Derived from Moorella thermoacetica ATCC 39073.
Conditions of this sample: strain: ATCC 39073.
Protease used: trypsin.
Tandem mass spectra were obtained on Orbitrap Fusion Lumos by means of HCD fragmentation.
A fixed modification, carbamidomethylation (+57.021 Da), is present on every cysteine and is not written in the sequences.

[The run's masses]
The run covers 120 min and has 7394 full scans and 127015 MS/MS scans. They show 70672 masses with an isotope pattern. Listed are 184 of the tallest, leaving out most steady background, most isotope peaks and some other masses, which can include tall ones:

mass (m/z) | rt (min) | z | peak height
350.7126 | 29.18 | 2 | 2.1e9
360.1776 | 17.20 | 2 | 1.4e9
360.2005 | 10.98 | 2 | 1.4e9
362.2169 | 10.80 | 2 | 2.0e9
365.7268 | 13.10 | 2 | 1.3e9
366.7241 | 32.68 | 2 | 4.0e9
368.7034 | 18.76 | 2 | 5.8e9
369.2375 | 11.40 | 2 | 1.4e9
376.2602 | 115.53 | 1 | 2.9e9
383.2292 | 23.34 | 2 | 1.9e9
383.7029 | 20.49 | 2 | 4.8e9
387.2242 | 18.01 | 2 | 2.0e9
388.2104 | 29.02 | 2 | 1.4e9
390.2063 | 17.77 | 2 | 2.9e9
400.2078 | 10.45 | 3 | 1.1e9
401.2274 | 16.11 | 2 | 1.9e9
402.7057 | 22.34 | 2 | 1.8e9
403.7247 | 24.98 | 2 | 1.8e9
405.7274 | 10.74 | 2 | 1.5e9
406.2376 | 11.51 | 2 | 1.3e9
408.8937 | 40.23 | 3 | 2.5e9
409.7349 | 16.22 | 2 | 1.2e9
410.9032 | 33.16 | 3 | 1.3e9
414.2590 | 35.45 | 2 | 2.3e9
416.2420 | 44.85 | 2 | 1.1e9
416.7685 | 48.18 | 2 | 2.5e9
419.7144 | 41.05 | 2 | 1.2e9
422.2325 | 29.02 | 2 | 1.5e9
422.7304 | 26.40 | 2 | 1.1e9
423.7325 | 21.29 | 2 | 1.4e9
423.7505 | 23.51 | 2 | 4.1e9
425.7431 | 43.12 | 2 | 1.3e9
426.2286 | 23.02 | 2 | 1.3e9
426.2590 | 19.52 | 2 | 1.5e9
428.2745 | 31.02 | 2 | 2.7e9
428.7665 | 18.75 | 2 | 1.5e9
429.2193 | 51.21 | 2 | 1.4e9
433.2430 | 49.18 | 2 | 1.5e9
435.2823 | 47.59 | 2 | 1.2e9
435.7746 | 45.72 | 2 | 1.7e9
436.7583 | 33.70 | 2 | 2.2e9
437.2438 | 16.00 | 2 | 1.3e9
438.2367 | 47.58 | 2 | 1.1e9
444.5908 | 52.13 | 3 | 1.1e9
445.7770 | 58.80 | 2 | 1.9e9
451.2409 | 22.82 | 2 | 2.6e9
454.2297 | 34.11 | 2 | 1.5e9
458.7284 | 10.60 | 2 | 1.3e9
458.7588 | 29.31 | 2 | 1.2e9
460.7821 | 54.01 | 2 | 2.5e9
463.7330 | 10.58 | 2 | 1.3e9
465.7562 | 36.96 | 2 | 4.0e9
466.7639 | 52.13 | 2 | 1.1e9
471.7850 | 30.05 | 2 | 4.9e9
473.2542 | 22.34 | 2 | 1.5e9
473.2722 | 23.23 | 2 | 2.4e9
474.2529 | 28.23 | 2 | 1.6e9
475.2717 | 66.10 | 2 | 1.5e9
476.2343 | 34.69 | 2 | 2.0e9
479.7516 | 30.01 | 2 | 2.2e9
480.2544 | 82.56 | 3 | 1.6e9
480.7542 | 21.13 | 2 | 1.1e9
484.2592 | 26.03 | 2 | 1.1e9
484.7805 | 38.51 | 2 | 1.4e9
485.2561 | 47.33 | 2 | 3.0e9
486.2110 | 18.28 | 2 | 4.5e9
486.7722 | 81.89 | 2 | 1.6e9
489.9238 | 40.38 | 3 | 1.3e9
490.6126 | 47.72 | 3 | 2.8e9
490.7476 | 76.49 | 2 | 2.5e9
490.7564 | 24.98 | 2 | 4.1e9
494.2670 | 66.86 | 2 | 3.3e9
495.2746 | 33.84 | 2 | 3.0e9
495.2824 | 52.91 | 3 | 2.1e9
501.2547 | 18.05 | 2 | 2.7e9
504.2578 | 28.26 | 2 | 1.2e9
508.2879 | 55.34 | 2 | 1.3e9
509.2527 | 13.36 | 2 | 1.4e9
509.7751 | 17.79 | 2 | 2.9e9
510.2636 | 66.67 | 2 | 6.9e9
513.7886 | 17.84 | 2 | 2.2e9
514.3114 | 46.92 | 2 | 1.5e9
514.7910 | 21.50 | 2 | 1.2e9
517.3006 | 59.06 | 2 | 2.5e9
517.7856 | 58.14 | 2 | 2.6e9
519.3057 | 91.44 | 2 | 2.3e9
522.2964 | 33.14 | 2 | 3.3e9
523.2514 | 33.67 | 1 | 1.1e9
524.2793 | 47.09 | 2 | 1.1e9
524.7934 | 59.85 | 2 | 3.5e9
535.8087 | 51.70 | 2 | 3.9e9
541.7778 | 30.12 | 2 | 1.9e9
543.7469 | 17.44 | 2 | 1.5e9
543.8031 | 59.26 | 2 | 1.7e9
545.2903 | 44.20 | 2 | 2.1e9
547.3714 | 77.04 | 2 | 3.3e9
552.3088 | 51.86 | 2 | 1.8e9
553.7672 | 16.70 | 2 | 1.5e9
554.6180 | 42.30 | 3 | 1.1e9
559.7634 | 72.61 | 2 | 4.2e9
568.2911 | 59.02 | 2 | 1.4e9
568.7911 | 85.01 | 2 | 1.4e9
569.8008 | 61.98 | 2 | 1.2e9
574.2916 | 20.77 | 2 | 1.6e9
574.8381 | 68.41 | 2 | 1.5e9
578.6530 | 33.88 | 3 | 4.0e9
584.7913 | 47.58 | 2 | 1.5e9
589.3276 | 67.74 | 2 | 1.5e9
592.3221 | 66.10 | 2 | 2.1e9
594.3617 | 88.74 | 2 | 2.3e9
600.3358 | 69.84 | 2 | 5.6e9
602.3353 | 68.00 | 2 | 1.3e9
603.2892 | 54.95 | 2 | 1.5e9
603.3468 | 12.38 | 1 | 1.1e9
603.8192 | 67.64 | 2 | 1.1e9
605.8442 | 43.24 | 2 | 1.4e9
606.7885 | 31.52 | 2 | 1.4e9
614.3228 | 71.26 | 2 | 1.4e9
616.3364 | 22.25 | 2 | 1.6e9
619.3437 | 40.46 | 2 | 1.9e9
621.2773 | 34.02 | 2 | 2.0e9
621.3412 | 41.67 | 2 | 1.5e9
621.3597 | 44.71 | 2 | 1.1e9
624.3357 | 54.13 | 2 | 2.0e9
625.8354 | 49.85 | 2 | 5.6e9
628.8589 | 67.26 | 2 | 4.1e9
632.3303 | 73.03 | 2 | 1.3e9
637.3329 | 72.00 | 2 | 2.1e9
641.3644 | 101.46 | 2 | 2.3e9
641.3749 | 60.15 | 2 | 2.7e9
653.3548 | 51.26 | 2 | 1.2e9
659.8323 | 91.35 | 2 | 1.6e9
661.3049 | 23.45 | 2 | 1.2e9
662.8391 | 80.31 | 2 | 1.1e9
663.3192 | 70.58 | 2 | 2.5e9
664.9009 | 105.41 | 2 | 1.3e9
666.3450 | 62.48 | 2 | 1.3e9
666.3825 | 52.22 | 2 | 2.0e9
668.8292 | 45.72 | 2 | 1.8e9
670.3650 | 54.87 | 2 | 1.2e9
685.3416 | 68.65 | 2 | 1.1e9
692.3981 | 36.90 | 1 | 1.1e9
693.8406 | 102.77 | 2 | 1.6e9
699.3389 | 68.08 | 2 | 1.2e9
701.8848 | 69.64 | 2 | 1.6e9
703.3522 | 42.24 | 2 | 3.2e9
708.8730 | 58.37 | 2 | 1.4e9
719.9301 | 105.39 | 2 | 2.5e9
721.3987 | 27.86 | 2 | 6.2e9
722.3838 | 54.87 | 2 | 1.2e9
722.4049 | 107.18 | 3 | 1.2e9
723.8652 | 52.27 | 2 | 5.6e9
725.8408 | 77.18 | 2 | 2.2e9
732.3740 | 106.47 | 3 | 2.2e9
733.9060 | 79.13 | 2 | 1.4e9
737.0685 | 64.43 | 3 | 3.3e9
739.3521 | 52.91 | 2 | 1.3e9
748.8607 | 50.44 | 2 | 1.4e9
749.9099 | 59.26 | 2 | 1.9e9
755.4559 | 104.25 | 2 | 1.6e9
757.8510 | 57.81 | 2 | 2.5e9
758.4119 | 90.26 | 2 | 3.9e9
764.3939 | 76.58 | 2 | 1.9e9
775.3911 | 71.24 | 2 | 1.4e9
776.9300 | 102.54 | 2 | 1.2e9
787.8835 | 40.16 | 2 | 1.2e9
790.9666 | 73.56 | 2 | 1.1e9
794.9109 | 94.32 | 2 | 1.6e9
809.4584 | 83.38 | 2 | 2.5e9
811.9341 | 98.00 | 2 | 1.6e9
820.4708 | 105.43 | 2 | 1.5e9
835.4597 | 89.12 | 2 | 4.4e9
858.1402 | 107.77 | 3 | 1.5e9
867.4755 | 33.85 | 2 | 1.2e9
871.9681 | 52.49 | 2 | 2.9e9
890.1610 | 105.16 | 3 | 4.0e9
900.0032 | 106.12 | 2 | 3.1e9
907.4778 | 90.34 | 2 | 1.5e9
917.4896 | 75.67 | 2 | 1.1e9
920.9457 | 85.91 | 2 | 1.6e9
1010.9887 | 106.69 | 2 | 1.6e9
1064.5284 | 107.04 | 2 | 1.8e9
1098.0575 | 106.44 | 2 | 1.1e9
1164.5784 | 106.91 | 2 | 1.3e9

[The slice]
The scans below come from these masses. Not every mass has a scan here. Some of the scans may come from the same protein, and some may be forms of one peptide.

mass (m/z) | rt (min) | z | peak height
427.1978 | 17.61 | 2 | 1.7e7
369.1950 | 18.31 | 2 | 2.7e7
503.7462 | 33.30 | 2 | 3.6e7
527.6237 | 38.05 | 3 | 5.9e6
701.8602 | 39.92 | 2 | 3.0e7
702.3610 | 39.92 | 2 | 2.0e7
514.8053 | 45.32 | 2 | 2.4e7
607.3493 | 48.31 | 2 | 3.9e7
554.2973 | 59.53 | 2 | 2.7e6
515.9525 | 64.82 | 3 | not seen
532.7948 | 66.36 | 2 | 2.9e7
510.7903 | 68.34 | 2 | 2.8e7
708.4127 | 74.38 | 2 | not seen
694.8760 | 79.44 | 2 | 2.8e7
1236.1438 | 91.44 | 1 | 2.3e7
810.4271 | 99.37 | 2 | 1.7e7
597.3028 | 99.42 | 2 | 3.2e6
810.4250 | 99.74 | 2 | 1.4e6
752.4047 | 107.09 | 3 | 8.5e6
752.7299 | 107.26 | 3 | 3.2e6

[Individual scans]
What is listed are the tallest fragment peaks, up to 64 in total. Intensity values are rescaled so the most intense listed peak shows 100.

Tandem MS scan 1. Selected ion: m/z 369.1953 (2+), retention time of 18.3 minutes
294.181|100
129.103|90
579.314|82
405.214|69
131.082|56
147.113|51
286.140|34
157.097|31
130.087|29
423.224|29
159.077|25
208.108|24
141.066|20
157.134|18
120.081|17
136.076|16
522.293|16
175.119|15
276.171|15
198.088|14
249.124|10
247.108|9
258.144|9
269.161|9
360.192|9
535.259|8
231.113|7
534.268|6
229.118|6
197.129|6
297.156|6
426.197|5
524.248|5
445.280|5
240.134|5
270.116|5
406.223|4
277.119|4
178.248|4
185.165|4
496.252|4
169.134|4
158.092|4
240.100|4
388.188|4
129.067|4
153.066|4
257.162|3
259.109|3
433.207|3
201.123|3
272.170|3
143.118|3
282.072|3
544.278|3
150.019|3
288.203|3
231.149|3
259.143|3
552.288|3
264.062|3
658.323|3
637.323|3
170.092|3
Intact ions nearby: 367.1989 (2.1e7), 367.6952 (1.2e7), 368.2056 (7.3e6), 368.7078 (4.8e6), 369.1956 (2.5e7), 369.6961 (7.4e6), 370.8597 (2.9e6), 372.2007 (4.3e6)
Fragment assignments:
  294.181 y2
  129.103 y1-H2O
  579.314 y5
  405.214 y3-H2O
  131.082 a2
  147.113 y1
  286.140 int. GVE
  157.097 int. GV
  130.087 y1-NH3
  423.224 y3
  159.077 b2
  141.066 b2-H2O
  120.081 immonium F
  522.293 y4
  276.171 y2-H2O
  198.088 b3-H2O
  249.124 int. EF-CO
  258.144 int. TGV
  360.192 prec-H2O^2
  229.118 int. VE
  297.156 b4-H2O
  426.197 b5-H2O
  240.134 int. TGV-H2O
  277.119 int. EF
  259.109 int. EF-H2O
  433.207 int. GVEF
  201.123 int. VE-CO
Candidate peptides:
1) GTGVEFK, very likely

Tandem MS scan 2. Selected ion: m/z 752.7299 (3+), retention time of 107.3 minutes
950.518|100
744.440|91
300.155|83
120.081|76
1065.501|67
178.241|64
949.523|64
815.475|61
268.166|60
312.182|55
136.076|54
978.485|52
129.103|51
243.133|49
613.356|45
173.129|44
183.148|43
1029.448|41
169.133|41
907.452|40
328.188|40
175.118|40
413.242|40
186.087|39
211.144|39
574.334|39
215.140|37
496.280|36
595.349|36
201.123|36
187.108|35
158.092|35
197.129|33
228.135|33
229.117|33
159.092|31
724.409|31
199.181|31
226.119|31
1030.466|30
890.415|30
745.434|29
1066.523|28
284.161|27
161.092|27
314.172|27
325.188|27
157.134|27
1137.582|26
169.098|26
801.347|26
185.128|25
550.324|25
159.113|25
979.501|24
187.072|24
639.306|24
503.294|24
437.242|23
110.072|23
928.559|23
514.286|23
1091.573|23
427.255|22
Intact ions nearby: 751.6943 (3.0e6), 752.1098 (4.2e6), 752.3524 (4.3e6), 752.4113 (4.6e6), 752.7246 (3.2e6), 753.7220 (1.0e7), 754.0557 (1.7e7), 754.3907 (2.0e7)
Fragment assignments:
  744.440 y8
  815.475 y9
  1029.448 b10
  175.118 y1
  574.334 y6
  158.092 y1-NH3
  801.347 b8
  503.294 y5
  928.559 y10
Candidate peptides:
1) MPDTAGEVIDVAQLAGLAAGVTR at M+1, very likely

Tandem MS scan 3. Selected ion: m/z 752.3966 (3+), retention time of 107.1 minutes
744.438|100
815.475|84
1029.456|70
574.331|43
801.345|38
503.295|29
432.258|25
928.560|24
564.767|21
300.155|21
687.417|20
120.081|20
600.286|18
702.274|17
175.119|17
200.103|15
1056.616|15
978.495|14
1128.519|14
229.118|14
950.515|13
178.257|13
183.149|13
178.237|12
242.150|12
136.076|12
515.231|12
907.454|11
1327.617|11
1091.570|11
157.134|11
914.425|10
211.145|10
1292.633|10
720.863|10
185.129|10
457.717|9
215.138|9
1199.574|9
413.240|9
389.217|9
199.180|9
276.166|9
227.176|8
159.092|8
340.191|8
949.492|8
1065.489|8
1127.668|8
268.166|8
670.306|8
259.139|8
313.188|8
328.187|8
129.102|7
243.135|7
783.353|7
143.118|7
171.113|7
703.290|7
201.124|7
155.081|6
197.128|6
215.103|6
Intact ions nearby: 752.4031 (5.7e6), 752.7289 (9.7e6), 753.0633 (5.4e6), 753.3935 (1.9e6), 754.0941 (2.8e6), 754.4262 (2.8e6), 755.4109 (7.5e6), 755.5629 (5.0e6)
Fragment assignments:
  744.438 y8
  815.475 y9
  1029.456 b10
  574.331 y6
  801.345 b8
  503.295 y5
  432.258 y4
  928.560 y10
  687.417 y7
  702.274 b7
  175.119 y1
  200.103 int. AQ
  1056.616 y11
  1128.519 b11
  229.118 int. EV
  242.150 int. QL
  1327.617 b13
  157.134 int. LA-CO
  914.425 b9
  185.129 int. LA
  1199.574 b12
  276.166 y2
  259.139 y2-NH3
  313.188 int. AQL
  328.187 int. VID
  143.118 int. VA-CO
  171.113 int. VA
  201.124 int. VT
  215.103 int. DV
Candidate peptides:
1) MPDTAGEVIDVAQLAGLAAGVTR, very likely
Probably mixed in: DAILLAFEEINQK [z=2] - b3 300.155, y3 389.217, b4 413.240, y7 907.454, y8 978.495, y9 1091.570

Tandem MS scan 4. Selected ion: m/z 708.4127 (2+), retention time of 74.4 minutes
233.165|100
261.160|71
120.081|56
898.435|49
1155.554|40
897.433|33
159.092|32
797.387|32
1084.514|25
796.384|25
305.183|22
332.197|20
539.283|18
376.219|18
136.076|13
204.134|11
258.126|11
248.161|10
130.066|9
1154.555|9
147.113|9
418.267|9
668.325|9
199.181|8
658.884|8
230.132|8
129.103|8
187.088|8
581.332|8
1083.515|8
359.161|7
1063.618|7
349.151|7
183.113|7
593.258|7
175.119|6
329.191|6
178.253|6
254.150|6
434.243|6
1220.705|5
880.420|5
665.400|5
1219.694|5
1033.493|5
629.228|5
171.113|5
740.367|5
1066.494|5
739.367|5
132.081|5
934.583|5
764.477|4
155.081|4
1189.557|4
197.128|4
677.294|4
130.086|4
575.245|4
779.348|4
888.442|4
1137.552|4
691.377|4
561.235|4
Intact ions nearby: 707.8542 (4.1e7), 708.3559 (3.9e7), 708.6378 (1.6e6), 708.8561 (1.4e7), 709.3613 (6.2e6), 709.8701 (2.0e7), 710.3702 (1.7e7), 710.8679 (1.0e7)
Fragment assignments:
  376.219 b7^2
  136.076 immonium Y
  658.884 y11^2
  1063.618 y8
  175.119 y1
  254.150 b3
  434.243 y3-NH3
  1220.705 y10 13C
  665.400 y5
  1219.694 y10
  934.583 y7
  764.477 y6
  197.128 b2
Candidate peptides:
1) VPGVEK[+42.0106]VTIIYR, toss-up

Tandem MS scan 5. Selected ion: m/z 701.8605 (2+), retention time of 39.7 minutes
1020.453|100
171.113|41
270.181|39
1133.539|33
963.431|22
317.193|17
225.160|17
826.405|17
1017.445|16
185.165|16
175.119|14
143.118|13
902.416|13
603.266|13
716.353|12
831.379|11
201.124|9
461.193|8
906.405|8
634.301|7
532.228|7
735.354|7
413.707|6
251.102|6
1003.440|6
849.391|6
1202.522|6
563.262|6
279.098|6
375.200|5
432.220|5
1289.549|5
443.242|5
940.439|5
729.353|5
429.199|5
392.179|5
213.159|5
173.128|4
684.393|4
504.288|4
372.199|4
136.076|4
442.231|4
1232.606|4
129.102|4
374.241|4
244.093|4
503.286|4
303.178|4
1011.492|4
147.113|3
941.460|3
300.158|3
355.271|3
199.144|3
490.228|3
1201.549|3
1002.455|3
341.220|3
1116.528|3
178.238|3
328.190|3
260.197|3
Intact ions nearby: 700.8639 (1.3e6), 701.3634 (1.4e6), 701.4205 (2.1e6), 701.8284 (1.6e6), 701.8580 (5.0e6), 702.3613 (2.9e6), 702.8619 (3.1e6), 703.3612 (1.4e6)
Fragment assignments:
  1020.453 y11
  171.113 b2
  270.181 b3
  1133.539 y12
  963.431 y10
  317.193 y3
  185.165 int. VI-CO
  175.119 y1
  143.118 a2
  831.379 y8-H2O
  906.405 y9
  634.301 y6
  735.354 y7
  849.391 y8
  563.262 y5
  432.220 y4
  213.159 int. VI
  1232.606 y13
  341.220 int. AVIG
Candidate peptides:
1) VAVIGGGNTAMDAAR, near certain
Probably mixed in: DYLANPPAGEAER [z=2] - b2 279.098, y3 375.200, y7 729.353, y8 826.405, y10 1011.492

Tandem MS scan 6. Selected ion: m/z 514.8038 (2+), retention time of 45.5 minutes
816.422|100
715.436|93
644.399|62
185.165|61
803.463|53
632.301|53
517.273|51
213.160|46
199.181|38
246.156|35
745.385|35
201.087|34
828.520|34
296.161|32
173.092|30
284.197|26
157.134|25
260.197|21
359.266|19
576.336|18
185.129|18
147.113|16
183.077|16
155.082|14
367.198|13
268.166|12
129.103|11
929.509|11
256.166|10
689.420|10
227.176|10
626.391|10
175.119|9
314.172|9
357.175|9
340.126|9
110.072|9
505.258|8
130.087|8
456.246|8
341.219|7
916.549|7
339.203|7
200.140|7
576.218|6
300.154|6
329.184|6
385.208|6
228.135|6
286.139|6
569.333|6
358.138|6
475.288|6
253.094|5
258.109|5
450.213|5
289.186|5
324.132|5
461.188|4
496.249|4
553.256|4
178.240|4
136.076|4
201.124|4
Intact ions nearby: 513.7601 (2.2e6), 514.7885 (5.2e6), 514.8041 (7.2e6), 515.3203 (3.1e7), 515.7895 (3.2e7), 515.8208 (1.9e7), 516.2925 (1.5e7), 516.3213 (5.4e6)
Fragment assignments:
  715.436 y7
  644.399 y6
  201.087 b2
  828.520 y8
  296.161 b3-H2O
  173.092 a2
  260.197 y2
  359.266 y3
  147.113 y1
  183.077 b2-H2O
  367.198 b4-H2O
  129.103 y1-H2O
  256.166 int. ALA
  626.391 y6-H2O
  314.172 b3
  357.175 int. AEGV
  130.087 y1-NH3
  385.208 b4
  286.139 int. EGV
  258.109 int. AEG
  553.256 b6-H2O
Candidate peptides:
1) EALAEGVVLK, near certain
Probably mixed in: VLALDGVDAR [z=2] - y1 175.119, b2 213.160, y2 246.156, b3 284.197, y5 517.273, b6 569.333, y6 632.301, y7 745.385, y8 816.422, y9 929.509

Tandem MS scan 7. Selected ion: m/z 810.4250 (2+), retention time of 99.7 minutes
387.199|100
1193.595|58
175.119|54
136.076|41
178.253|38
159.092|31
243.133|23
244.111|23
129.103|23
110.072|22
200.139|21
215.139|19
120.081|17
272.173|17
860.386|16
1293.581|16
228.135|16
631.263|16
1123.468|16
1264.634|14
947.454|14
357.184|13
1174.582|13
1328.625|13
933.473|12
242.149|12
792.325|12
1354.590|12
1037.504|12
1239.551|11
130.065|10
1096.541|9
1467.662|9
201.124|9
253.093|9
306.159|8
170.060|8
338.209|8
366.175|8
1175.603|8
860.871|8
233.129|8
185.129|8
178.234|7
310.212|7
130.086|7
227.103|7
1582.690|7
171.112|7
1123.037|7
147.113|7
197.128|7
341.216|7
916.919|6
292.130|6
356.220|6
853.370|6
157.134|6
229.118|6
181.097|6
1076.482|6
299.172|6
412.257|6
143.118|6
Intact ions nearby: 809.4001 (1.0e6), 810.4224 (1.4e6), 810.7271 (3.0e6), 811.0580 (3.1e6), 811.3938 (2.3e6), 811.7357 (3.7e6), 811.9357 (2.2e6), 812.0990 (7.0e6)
Fragment assignments:
  1193.595 y10
  175.119 y1
  136.076 immonium Y
  159.092 immonium W
  243.133 b2
  215.139 a2
  1264.634 y11
  933.473 y8
  1096.541 y9
  338.209 b3-H2O
  356.220 b3
Candidate peptides:
1) ELLAPYSWSEGVLR, very likely
Probably mixed in: WGLAGLLHDIDYESTKEDPDR [z=3] - y3 387.199, y5 631.263, y9 1076.482, y10 1239.551, y12 1467.662, y13 1582.690

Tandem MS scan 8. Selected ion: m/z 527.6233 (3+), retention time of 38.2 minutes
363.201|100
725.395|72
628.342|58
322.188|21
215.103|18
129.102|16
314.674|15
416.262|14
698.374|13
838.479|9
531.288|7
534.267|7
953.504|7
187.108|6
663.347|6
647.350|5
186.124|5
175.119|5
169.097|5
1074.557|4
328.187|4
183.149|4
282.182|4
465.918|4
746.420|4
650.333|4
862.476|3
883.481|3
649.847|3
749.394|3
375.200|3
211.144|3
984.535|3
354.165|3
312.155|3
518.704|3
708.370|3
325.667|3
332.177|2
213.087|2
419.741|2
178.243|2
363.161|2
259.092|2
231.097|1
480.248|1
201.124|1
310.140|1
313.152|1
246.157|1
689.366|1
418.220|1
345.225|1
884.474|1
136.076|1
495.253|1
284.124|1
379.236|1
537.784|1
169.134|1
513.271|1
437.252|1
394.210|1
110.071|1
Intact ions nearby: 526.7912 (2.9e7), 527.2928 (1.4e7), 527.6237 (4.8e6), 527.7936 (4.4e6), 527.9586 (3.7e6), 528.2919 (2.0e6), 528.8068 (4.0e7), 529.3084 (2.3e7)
Fragment assignments:
  322.188 y2
  534.267 y4
  647.350 y5
  186.124 b2
  175.119 y1
  169.097 b2-NH3
  465.918 y13^3
  746.420 y6
  883.481 y7
  649.847 y12^2
  984.535 y8
  689.366 y13-H2O^2
  418.220 b9^2
  110.071 immonium H
Candidate peptides:
1) GKPGGTVTHVIPDFR, near certain
Probably mixed in: VDLPPDAVAR [z=2] - b2 215.103, y2 246.157, b3 328.187, y3 345.225, y4 416.262, y5 531.288, y6 628.342, y7 725.395, y8 838.479, y9 953.504

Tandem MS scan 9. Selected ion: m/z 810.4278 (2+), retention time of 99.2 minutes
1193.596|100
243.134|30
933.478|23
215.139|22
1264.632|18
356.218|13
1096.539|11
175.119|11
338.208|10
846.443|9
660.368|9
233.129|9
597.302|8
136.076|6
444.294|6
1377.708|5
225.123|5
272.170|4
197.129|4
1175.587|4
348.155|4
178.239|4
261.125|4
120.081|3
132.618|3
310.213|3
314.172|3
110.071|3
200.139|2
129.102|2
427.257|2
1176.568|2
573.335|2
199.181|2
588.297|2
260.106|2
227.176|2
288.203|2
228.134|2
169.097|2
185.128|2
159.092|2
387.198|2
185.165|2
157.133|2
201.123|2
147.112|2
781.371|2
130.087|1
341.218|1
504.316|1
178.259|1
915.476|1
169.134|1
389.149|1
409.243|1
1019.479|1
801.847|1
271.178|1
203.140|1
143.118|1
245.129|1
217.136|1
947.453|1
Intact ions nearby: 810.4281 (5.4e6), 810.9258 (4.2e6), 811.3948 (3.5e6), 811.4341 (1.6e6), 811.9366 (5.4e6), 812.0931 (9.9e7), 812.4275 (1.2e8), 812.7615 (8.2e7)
The same precursor as scan 7. Shared peaks include that scan's b2, b3, y1, y8, y9, y10 and y11.
Fragment assignments:
  1193.596 y10
  243.134 b2
  933.478 y8
  215.139 a2
  1264.632 y11
  356.218 b3
  1096.539 y9
  175.119 y1
  338.208 b3-H2O
  846.443 y7
  660.368 y6
  233.129 int. PY-CO
  597.302 y10^2
  136.076 immonium Y
  444.294 y4
  1377.708 y12
  225.123 b2-H2O
  1175.587 y10-H2O
  348.155 int. PYS
  261.125 int. PY
  427.257 b4
  1176.568 b10
  573.335 y5
  199.181 int. LL-CO
  588.297 y10-H2O^2
  227.176 int. LL
  288.203 y2
  169.097 int. AP
  185.128 int. LA
  159.092 immonium W
  157.133 int. LA-CO
  915.476 y8-H2O
  409.243 b4-H2O
  271.178 y2-NH3
Candidate peptides:
1) ELLAPYSWSEGVLR, near certain

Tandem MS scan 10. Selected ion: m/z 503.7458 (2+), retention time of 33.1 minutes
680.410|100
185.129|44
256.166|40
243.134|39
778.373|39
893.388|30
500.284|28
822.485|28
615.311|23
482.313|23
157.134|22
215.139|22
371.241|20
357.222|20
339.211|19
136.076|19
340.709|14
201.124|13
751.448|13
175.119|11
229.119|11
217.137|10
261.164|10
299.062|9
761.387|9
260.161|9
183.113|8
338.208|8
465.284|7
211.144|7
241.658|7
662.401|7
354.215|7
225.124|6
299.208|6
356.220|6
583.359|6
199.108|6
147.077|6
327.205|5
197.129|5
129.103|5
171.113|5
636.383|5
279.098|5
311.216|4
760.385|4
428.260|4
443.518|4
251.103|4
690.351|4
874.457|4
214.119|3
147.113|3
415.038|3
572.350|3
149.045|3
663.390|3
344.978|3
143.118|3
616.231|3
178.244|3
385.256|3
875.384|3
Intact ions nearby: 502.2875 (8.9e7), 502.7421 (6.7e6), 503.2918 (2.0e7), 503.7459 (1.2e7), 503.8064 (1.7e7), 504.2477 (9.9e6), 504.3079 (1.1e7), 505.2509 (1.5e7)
Fragment assignments:
  778.373 y6
  500.284 y4
  615.311 y5
  371.241 y3
  136.076 immonium Y
  201.124 a2
  175.119 y1
  229.119 b2
  354.215 y3-NH3
  875.384 y7-H2O
Candidate peptides:
1) LDYDEPVR, near certain
Probably mixed in: LAAAPTPPLR [z=2] - b2 185.129, b3 256.166, b4 327.205, y3 385.256, y5 583.359, y6 680.410, y7 751.448, y8 822.485

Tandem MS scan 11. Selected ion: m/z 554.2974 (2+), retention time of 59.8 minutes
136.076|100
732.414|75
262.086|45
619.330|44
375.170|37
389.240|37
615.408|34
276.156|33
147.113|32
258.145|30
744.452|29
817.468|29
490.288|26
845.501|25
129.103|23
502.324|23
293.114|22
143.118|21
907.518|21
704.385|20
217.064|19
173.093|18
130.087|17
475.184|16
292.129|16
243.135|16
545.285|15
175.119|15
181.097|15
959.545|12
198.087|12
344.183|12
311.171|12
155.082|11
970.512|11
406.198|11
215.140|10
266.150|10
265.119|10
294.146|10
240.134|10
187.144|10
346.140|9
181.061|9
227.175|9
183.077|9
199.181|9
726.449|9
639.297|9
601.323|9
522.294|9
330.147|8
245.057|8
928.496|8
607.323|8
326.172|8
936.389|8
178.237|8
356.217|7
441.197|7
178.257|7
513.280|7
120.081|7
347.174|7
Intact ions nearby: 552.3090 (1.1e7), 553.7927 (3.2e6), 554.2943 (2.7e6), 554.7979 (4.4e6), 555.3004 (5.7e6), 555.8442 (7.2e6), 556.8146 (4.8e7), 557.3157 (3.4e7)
Fragment assignments:
  136.076 immonium Y
  389.240 y3
  615.408 y5
  276.156 y2
  147.113 y1
  258.145 y2-H2O
  744.452 y6
  129.103 y1-H2O
  502.324 y4
  907.518 y7
  173.093 a2
  130.087 y1-NH3
  475.184 b4-H2O
  406.198 int. YEL
  346.140 b3-H2O
  183.077 b2-H2O
  356.217 int. ELI
Candidate peptides:
1) EAYELIIEK, very likely
Probably mixed in: M[+15.9949]NIIETLEK [z=2] - b2 262.086, b3 375.170, y4 490.288, y5 619.330, y6 732.414, y7 845.501, y8 959.545

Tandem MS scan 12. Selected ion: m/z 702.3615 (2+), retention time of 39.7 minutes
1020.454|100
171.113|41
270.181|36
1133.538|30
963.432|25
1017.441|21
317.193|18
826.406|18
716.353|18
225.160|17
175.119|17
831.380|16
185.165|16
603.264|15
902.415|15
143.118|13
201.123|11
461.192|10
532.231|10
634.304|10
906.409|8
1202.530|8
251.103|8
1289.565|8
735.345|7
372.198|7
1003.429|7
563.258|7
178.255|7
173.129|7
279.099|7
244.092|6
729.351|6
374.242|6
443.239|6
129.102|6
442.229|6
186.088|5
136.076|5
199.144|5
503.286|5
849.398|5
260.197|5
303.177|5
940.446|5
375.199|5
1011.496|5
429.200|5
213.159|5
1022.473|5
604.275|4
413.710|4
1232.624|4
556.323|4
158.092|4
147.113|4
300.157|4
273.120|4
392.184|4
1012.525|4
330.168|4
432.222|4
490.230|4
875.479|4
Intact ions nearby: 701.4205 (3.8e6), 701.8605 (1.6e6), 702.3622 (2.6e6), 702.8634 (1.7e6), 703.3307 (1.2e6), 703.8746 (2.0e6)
Fragment assignments:
  1020.454 y11
  171.113 b2
  270.181 b3
  1133.538 y12
  963.432 y10
  317.193 y3
  175.119 y1
  831.380 y8-H2O
  185.165 int. VI-CO
  143.118 a2
  634.304 y6
  906.409 y9
  735.345 y7
  1003.429 y11-NH3
  563.258 y5
  213.159 int. VI
  158.092 y1-NH3
  273.120 int. GNT
  432.222 y4
Candidate peptides:
1) VAVIGGGNTAMDAAR at M+1, near certain

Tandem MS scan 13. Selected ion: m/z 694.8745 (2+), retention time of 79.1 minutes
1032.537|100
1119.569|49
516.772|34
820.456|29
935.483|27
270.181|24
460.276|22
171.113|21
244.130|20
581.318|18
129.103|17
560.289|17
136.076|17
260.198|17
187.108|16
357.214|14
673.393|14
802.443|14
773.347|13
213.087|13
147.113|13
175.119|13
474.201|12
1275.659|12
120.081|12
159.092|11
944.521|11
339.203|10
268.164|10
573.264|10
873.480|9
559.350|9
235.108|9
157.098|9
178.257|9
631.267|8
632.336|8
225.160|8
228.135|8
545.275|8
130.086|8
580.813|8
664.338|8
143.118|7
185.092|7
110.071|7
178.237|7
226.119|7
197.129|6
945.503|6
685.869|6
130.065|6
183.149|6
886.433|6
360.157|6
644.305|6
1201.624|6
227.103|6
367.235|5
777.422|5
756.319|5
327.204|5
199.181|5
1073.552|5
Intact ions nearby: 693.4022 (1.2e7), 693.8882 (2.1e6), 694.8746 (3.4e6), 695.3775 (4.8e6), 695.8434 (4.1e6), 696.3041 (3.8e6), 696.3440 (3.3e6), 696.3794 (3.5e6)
Fragment assignments:
  1032.537 y9
  1119.569 y10
  516.772 y9^2
  820.456 y7
  935.483 y8
  270.181 b3
  460.276 y4
  171.113 b2
  244.130 int. GVS
  129.103 y1-H2O
  560.289 y10^2
  260.198 y2
  187.108 int. VS
  357.214 b4
  673.393 y6
  802.443 y7-H2O
  213.087 int. PD
  147.113 y1
  474.201 int. PDFN
  1275.659 y12
  120.081 immonium F
  339.203 b4-H2O
  573.264 int. PDFNV
  559.350 y5
  157.098 int. GV
  130.086 y1-NH3
  143.118 a2
  185.092 int. SP
  226.119 int. GVS-H2O
  685.869 prec-H2O^2
  360.157 int. PDF
  644.305 int. PDFNVA
Candidate peptides:
1) LGVSPDFNVAELK, near certain

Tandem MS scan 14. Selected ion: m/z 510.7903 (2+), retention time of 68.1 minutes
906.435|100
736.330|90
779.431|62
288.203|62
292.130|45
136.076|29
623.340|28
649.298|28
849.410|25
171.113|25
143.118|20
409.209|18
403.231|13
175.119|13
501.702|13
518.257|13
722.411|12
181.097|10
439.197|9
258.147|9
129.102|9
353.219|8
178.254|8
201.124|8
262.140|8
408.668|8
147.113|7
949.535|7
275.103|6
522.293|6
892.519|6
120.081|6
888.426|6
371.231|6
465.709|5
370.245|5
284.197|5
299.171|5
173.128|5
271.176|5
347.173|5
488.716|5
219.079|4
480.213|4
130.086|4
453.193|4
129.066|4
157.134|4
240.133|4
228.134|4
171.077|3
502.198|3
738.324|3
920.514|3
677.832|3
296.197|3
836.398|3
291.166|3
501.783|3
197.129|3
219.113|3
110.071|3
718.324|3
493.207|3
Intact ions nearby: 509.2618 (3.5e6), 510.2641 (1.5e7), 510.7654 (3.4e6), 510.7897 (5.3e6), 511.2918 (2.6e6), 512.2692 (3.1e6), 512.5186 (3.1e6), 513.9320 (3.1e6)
Fragment assignments:
  779.431 y7
  623.340 y5
  409.209 y3
  722.411 y6
  258.147 int. GVT
  129.102 y1-H2O
  262.140 y2
  147.113 y1
  949.535 y9
  522.293 y4
  892.519 y8
  120.081 immonium F
  299.171 b4
  271.176 a4
  130.086 y1-NH3
  129.066 b2
  240.133 int. GVT-H2O
  228.134 int. GLG
  501.783 prec-H2O^2
Candidate peptides:
1) AGLGVTIFDK, near certain
Probably mixed in: IGLSMDDLR [z=2] - b2 171.113, y1 175.119, b3 284.197, y2 288.203, b4 371.231, y3 403.231, y4 518.257, y5 649.298, y6 736.330, y7 849.410, y8 906.435

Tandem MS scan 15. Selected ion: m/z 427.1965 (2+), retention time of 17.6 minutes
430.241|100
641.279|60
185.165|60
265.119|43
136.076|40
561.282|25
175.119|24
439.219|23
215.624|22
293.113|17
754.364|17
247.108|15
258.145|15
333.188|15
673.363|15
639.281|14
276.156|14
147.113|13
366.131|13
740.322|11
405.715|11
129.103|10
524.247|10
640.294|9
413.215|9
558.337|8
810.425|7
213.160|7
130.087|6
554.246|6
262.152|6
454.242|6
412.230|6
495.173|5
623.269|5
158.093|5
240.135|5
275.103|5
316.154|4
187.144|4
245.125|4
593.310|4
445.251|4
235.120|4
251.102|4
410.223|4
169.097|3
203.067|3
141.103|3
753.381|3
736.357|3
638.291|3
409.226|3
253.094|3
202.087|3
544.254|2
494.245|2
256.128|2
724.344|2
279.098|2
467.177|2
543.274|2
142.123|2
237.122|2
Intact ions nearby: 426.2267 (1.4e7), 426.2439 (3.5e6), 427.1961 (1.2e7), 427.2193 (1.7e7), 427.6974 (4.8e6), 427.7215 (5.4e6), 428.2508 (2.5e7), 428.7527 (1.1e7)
Fragment assignments:
  430.241 y4
  265.119 a2
  136.076 immonium Y
  561.282 y5
  175.119 y1
  215.624 y4^2
  293.113 b2
  333.188 y3
  413.215 y4-NH3
  262.152 y2
  412.230 y4-H2O
  158.093 y1-NH3
  275.103 b2-H2O
  245.125 y2-NH3
  169.097 int. PA
  141.103 int. PA-CO
  544.254 y5-NH3
  256.128 int. PAS
  724.344 y6
  543.274 y5-H2O
Candidate peptides:
1) EYMPASR, near certain
Probably mixed in: VISDYEK [z=2] - y1 147.113, b2 213.160, y2 276.156, y3 439.219, y4 554.246, y5 641.279, y6 754.364

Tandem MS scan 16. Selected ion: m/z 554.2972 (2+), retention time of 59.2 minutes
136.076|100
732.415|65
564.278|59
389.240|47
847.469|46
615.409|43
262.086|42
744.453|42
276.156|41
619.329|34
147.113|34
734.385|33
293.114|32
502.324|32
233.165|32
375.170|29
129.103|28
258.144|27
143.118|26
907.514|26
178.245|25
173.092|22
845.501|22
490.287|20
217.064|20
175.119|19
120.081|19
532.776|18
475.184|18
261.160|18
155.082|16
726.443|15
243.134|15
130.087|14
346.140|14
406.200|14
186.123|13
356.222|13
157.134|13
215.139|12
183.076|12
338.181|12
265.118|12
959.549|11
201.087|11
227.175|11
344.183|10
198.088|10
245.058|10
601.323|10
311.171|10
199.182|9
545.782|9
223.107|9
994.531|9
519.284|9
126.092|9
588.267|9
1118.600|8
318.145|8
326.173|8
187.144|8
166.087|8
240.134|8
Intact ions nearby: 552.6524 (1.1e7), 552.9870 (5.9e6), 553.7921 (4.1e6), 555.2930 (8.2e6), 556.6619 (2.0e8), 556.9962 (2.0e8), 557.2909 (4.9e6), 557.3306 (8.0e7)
The same precursor as scan 11. Recurring here: scan 11's y1, y2, y3, y4, y5, y6 and y7.
Fragment assignments:
  136.076 immonium Y
  389.240 y3
  615.409 y5
  744.453 y6
  276.156 y2
  147.113 y1
  502.324 y4
  129.103 y1-H2O
  258.144 y2-H2O
  907.514 y7
  173.092 a2
  475.184 b4-H2O
  726.443 y6-H2O
  130.087 y1-NH3
  346.140 b3-H2O
  406.200 int. YEL
  183.076 b2-H2O
  201.087 b2
  545.782 prec-NH3^2
  519.284 int. YELI
  588.267 b5-H2O
Candidate peptides:
1) EAYELIIEK, very likely
Probably mixed in: M[+15.9949]NIIETLEK [z=2] - b2 262.086, b3 375.170, y4 490.287, y5 619.329, y6 732.415, y7 845.501, y8 959.549

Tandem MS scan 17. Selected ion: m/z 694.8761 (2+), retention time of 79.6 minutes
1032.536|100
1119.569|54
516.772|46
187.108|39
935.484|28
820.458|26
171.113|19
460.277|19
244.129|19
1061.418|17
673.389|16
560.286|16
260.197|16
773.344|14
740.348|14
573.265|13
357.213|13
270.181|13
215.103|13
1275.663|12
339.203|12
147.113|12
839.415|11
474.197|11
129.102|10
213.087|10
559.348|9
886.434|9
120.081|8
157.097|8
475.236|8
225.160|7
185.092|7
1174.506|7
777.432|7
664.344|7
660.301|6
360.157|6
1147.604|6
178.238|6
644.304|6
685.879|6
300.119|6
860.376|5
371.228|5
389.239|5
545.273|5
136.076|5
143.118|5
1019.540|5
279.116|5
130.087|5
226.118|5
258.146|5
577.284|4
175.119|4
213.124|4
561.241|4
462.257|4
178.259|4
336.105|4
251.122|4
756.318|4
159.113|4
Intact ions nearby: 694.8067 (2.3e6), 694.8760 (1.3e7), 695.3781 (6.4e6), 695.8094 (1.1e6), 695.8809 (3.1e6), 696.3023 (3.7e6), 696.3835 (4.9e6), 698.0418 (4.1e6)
Same precursor as scan 13. Recurring here: scan 13's y6, y7, y8, y9, y9^2, y10, y10^2 and y12.
Fragment assignments:
  1032.536 y9
  1119.569 y10
  516.772 y9^2
  187.108 int. VS
  935.484 y8
  820.458 y7
  171.113 b2
  460.277 y4
  244.129 int. GVS
  673.389 y6
  560.286 y10^2
  260.197 y2
  573.265 int. PDFNV
  357.213 b4
  270.181 b3
  1275.663 y12
  339.203 b4-H2O
  147.113 y1
  474.197 int. PDFN
  129.102 y1-H2O
  213.087 int. PD
  559.348 y5
  120.081 immonium F
  157.097 int. GV
  185.092 int. SP
  360.157 int. PDF
  644.304 int. PDFNVA
  300.119 int. SPD
  371.228 y3-H2O
  389.239 y3
  143.118 a2
  130.087 y1-NH3
  226.118 int. GVS-H2O
  159.113 int. VS-CO
Candidate peptides:
1) LGVSPDFNVAELK, near certain

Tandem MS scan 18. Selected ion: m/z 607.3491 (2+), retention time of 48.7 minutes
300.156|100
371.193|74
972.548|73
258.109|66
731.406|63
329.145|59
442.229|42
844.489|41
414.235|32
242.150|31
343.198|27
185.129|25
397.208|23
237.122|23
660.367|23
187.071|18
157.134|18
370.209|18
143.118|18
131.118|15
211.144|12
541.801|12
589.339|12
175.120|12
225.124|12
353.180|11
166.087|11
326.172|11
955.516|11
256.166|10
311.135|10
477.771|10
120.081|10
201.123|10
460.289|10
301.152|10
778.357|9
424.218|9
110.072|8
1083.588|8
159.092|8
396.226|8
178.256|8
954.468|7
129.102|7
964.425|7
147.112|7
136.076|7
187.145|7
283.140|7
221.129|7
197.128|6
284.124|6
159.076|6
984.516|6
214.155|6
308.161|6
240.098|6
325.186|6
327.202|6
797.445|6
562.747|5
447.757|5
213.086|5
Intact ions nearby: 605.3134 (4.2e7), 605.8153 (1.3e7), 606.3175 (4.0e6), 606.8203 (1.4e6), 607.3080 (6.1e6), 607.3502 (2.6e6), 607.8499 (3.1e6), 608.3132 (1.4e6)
Fragment assignments:
  972.548 y9
  731.406 y7
  844.489 y8
  414.235 y8-NH3^2
  242.150 b2
  660.367 y6
  370.209 b3
  541.801 y10-H2O^2
  175.120 y1
  225.124 b2-NH3
  353.180 b3-NH3
  955.516 y9-NH3
  256.166 int. IAA
  477.771 y9-H2O^2
  460.289 y4
  1083.588 y10-NH3
  214.155 a2
Candidate peptides:
1) LQQIAAELATR, near certain

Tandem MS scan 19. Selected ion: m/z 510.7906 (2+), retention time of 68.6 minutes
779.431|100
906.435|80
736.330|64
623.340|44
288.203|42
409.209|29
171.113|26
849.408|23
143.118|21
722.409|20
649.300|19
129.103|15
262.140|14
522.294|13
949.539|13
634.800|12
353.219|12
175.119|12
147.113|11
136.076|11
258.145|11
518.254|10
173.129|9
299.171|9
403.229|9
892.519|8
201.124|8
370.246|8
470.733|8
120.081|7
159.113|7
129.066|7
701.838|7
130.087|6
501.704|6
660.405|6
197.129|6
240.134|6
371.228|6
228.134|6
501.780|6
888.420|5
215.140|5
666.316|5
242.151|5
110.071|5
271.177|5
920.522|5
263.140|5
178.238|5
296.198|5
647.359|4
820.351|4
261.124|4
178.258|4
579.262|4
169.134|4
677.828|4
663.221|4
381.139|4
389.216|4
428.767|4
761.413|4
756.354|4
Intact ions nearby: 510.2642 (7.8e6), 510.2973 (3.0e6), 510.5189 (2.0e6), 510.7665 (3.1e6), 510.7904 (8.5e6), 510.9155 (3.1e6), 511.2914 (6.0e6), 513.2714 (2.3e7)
The same precursor as scan 14 and at about the same time. The peaks in common include that scan's y2, y3, y4, y5, y6, y7, y8 and y9.
Fragment assignments:
  779.431 y7
  623.340 y5
  409.209 y3
  722.409 y6
  129.103 y1-H2O
  262.140 y2
  522.294 y4
  949.539 y9
  147.113 y1
  258.145 int. GVT
  299.171 b4
  892.519 y8
  120.081 immonium F
  129.066 b2
  130.087 y1-NH3
  240.134 int. GVT-H2O
  228.134 int. GLG
  501.780 prec-H2O^2
  242.151 b3
  271.177 a4
  761.413 y7-H2O
Candidate peptides:
1) AGLGVTIFDK, near certain
Probably mixed in: IGLSMDDLR [z=2] - b2 171.113, y1 175.119, y2 288.203, b4 371.228, y3 403.229, y4 518.254, y5 649.300, y6 736.330, y8 906.435

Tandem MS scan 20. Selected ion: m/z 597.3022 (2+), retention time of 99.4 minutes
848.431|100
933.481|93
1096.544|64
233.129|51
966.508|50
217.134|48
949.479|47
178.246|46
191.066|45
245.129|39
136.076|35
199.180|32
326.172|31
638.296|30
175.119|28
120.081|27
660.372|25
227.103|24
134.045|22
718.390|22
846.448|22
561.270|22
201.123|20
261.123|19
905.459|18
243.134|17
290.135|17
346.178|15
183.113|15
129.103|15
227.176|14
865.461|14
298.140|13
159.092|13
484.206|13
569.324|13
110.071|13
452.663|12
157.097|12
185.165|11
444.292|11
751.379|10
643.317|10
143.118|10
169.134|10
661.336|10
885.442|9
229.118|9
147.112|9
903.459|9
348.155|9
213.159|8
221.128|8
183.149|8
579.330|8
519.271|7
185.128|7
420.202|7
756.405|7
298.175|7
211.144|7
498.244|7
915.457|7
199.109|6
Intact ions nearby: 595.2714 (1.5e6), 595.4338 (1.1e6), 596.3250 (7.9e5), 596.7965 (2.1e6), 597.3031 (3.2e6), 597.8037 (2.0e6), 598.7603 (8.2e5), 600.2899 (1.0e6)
Relative to scan 7, the neutral mass is about 426.25 Da lighter. Shared peaks include scan 7's y1, y8 and y9.
Fragment assignments:
  933.481 y8
  1096.544 y9
  233.129 a2
  136.076 immonium Y
  175.119 y1
  660.372 y6
  846.448 y7
  261.123 b2
  159.092 immonium W
  444.292 y4
  348.155 b3
Candidate peptides:
1) PYSWSEGVLR, near certain

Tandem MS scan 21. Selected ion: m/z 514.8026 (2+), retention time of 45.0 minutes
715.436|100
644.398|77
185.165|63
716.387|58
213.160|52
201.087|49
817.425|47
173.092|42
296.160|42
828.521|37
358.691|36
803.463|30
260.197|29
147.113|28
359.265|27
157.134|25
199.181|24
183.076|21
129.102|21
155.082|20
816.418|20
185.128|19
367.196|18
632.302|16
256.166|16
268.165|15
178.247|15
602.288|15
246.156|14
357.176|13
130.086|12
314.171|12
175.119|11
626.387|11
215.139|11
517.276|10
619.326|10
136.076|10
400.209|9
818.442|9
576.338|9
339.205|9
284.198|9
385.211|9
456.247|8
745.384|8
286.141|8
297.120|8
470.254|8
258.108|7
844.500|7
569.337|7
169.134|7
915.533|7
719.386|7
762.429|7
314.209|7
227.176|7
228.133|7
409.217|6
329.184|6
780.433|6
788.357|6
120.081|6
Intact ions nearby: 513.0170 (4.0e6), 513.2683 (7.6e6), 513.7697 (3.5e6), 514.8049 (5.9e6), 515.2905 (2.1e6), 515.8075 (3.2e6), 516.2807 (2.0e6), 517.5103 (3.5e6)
The same precursor as scan 6 and at about the same time. The peaks in common include that scan's b3, b4, y1, y2, y3, y6, y7 and y8.
Fragment assignments:
  715.436 y7
  644.398 y6
  201.087 b2
  173.092 a2
  296.160 b3-H2O
  828.521 y8
  260.197 y2
  147.113 y1
  359.265 y3
  157.134 int. AL-CO
  183.076 b2-H2O
  129.102 y1-H2O
  185.128 int. AL
  367.196 b4-H2O
  256.166 int. ALA
  357.176 int. AEGV
  130.086 y1-NH3
  314.171 b3
  626.387 y6-H2O
  385.211 b4
  286.141 int. EGV
  258.108 int. AEG
Candidate peptides:
1) EALAEGVVLK, near certain
Probably mixed in: VLALDGVDAR [z=2] - y1 175.119, b2 213.160, y2 246.156, b3 284.198, y5 517.276, y6 632.302, y7 745.384, y8 816.418

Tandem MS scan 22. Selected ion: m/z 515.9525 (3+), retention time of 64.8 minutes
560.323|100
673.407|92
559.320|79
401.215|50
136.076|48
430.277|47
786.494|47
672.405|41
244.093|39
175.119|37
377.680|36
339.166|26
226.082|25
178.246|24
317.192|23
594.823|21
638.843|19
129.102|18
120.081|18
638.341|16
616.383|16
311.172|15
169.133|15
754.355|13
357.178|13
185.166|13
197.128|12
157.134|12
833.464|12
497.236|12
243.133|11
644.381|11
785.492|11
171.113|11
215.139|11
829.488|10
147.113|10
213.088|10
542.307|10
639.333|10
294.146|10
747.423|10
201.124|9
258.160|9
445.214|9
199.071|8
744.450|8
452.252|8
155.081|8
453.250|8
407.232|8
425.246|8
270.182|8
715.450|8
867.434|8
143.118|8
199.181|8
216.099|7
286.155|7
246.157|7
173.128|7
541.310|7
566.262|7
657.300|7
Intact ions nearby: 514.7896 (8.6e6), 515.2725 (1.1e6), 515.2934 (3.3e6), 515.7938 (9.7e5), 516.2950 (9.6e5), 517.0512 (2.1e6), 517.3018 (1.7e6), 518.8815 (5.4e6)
Fragment assignments:
  175.119 y1
  594.823 y10^2
  638.843 y11^2 13C
  120.081 immonium F
  638.341 y11^2
  616.383 y5
  171.113 b2
  829.488 y7
  270.182 b3
  715.450 y6
  143.118 a2
Candidate peptides:
1) LGVSPDFNVAELKR at M+1, very likely

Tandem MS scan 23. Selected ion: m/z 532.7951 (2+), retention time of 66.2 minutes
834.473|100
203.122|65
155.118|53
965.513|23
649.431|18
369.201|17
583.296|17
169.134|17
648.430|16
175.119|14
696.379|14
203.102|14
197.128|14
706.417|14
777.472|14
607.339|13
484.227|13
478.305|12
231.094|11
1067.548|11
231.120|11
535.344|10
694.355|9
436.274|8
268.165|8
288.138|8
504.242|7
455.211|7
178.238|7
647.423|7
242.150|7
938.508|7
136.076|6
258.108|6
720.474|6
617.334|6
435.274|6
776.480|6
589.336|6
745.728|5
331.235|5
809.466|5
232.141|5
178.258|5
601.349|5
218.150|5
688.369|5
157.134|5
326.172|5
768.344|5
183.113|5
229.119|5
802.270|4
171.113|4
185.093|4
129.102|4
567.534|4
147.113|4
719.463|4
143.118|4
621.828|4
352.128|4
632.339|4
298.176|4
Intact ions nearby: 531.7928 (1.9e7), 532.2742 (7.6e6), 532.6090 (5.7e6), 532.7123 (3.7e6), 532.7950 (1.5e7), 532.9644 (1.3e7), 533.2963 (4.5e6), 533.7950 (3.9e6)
Fragment assignments:
  834.473 y8
  203.122 a2
  965.513 y9
  706.417 y6
  607.339 y5
  478.305 y4
  231.120 b2
  288.138 b3
  589.336 y5-H2O
  331.235 y3
  218.150 y2
  129.102 y1-H2O
  147.113 y1
Candidate peptides:
1) VMGAVEFLAK, near certain
Probably mixed in: TETPVEEILVDGHR [z=3] - y1 175.119, y3 369.201, y4 484.227, y5 583.296, y6 696.379, y7 809.466, y8 938.508, y9 1067.548

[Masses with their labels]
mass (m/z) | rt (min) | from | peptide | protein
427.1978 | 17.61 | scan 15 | EYMPASR | FAD dependent oxidoreductase (Q2RH42)
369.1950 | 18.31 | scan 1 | GTGVEFK | FAD dependent oxidoreductase (Q2RH42)
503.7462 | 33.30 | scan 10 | LDYDEPVR | FAD dependent oxidoreductase (Q2RH42)
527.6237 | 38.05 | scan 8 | GKPGGTVTHVIPDFR | FAD dependent oxidoreductase (Q2RH42)
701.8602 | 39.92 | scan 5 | VAVIGGGNTAMDAAR | FAD dependent oxidoreductase (Q2RH42)
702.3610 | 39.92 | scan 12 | VAVIGGGNTAMDAAR at M+1 | FAD dependent oxidoreductase (Q2RH42)
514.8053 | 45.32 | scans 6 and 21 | EALAEGVVLK | FAD dependent oxidoreductase (Q2RH42)
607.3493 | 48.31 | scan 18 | LQQIAAELATR | FAD dependent oxidoreductase (Q2RH42)
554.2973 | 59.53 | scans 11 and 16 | EAYELIIEK | FAD dependent oxidoreductase (Q2RH42)
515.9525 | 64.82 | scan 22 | LGVSPDFNVAELKR at M+1 | FAD dependent oxidoreductase (Q2RH42)
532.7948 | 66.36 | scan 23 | VMGAVEFLAK | FAD dependent oxidoreductase (Q2RH42)
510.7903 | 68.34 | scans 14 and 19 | AGLGVTIFDK | FAD dependent oxidoreductase (Q2RH42)
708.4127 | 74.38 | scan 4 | VPGVEK[+42.0106]VTIIYR (only a guess) | FAD dependent oxidoreductase (Q2RH42), if the peptide is right
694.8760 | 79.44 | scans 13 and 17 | LGVSPDFNVAELK | FAD dependent oxidoreductase (Q2RH42)
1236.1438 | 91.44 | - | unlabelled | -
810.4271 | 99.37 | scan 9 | ELLAPYSWSEGVLR | FAD dependent oxidoreductase (Q2RH42)
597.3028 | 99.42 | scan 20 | PYSWSEGVLR | FAD dependent oxidoreductase (Q2RH42)
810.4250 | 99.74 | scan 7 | ELLAPYSWSEGVLR | FAD dependent oxidoreductase (Q2RH42)
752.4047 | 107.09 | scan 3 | MPDTAGEVIDVAQLAGLAAGVTR | FAD dependent oxidoreductase (Q2RH42)
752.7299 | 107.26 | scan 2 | MPDTAGEVIDVAQLAGLAAGVTR at M+1 | FAD dependent oxidoreductase (Q2RH42)

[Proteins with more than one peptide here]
- Scans 1, 2, 3, 5, 6, 7, 8, 9, 10, 11, 12, 13, 14, 15, 16, 17, 18, 19, 20, 21, 22 and 23: 15 peptides of FAD dependent oxidoreductase (Moth_1949, Q2RH42). These scans cover residues 386-419, 473-481, 503-510, 560-569, 571-585, 600-620, 647-656, 670-684, 704-710 and 715-738 of its 1016 residues. Scan 4 may belong here too.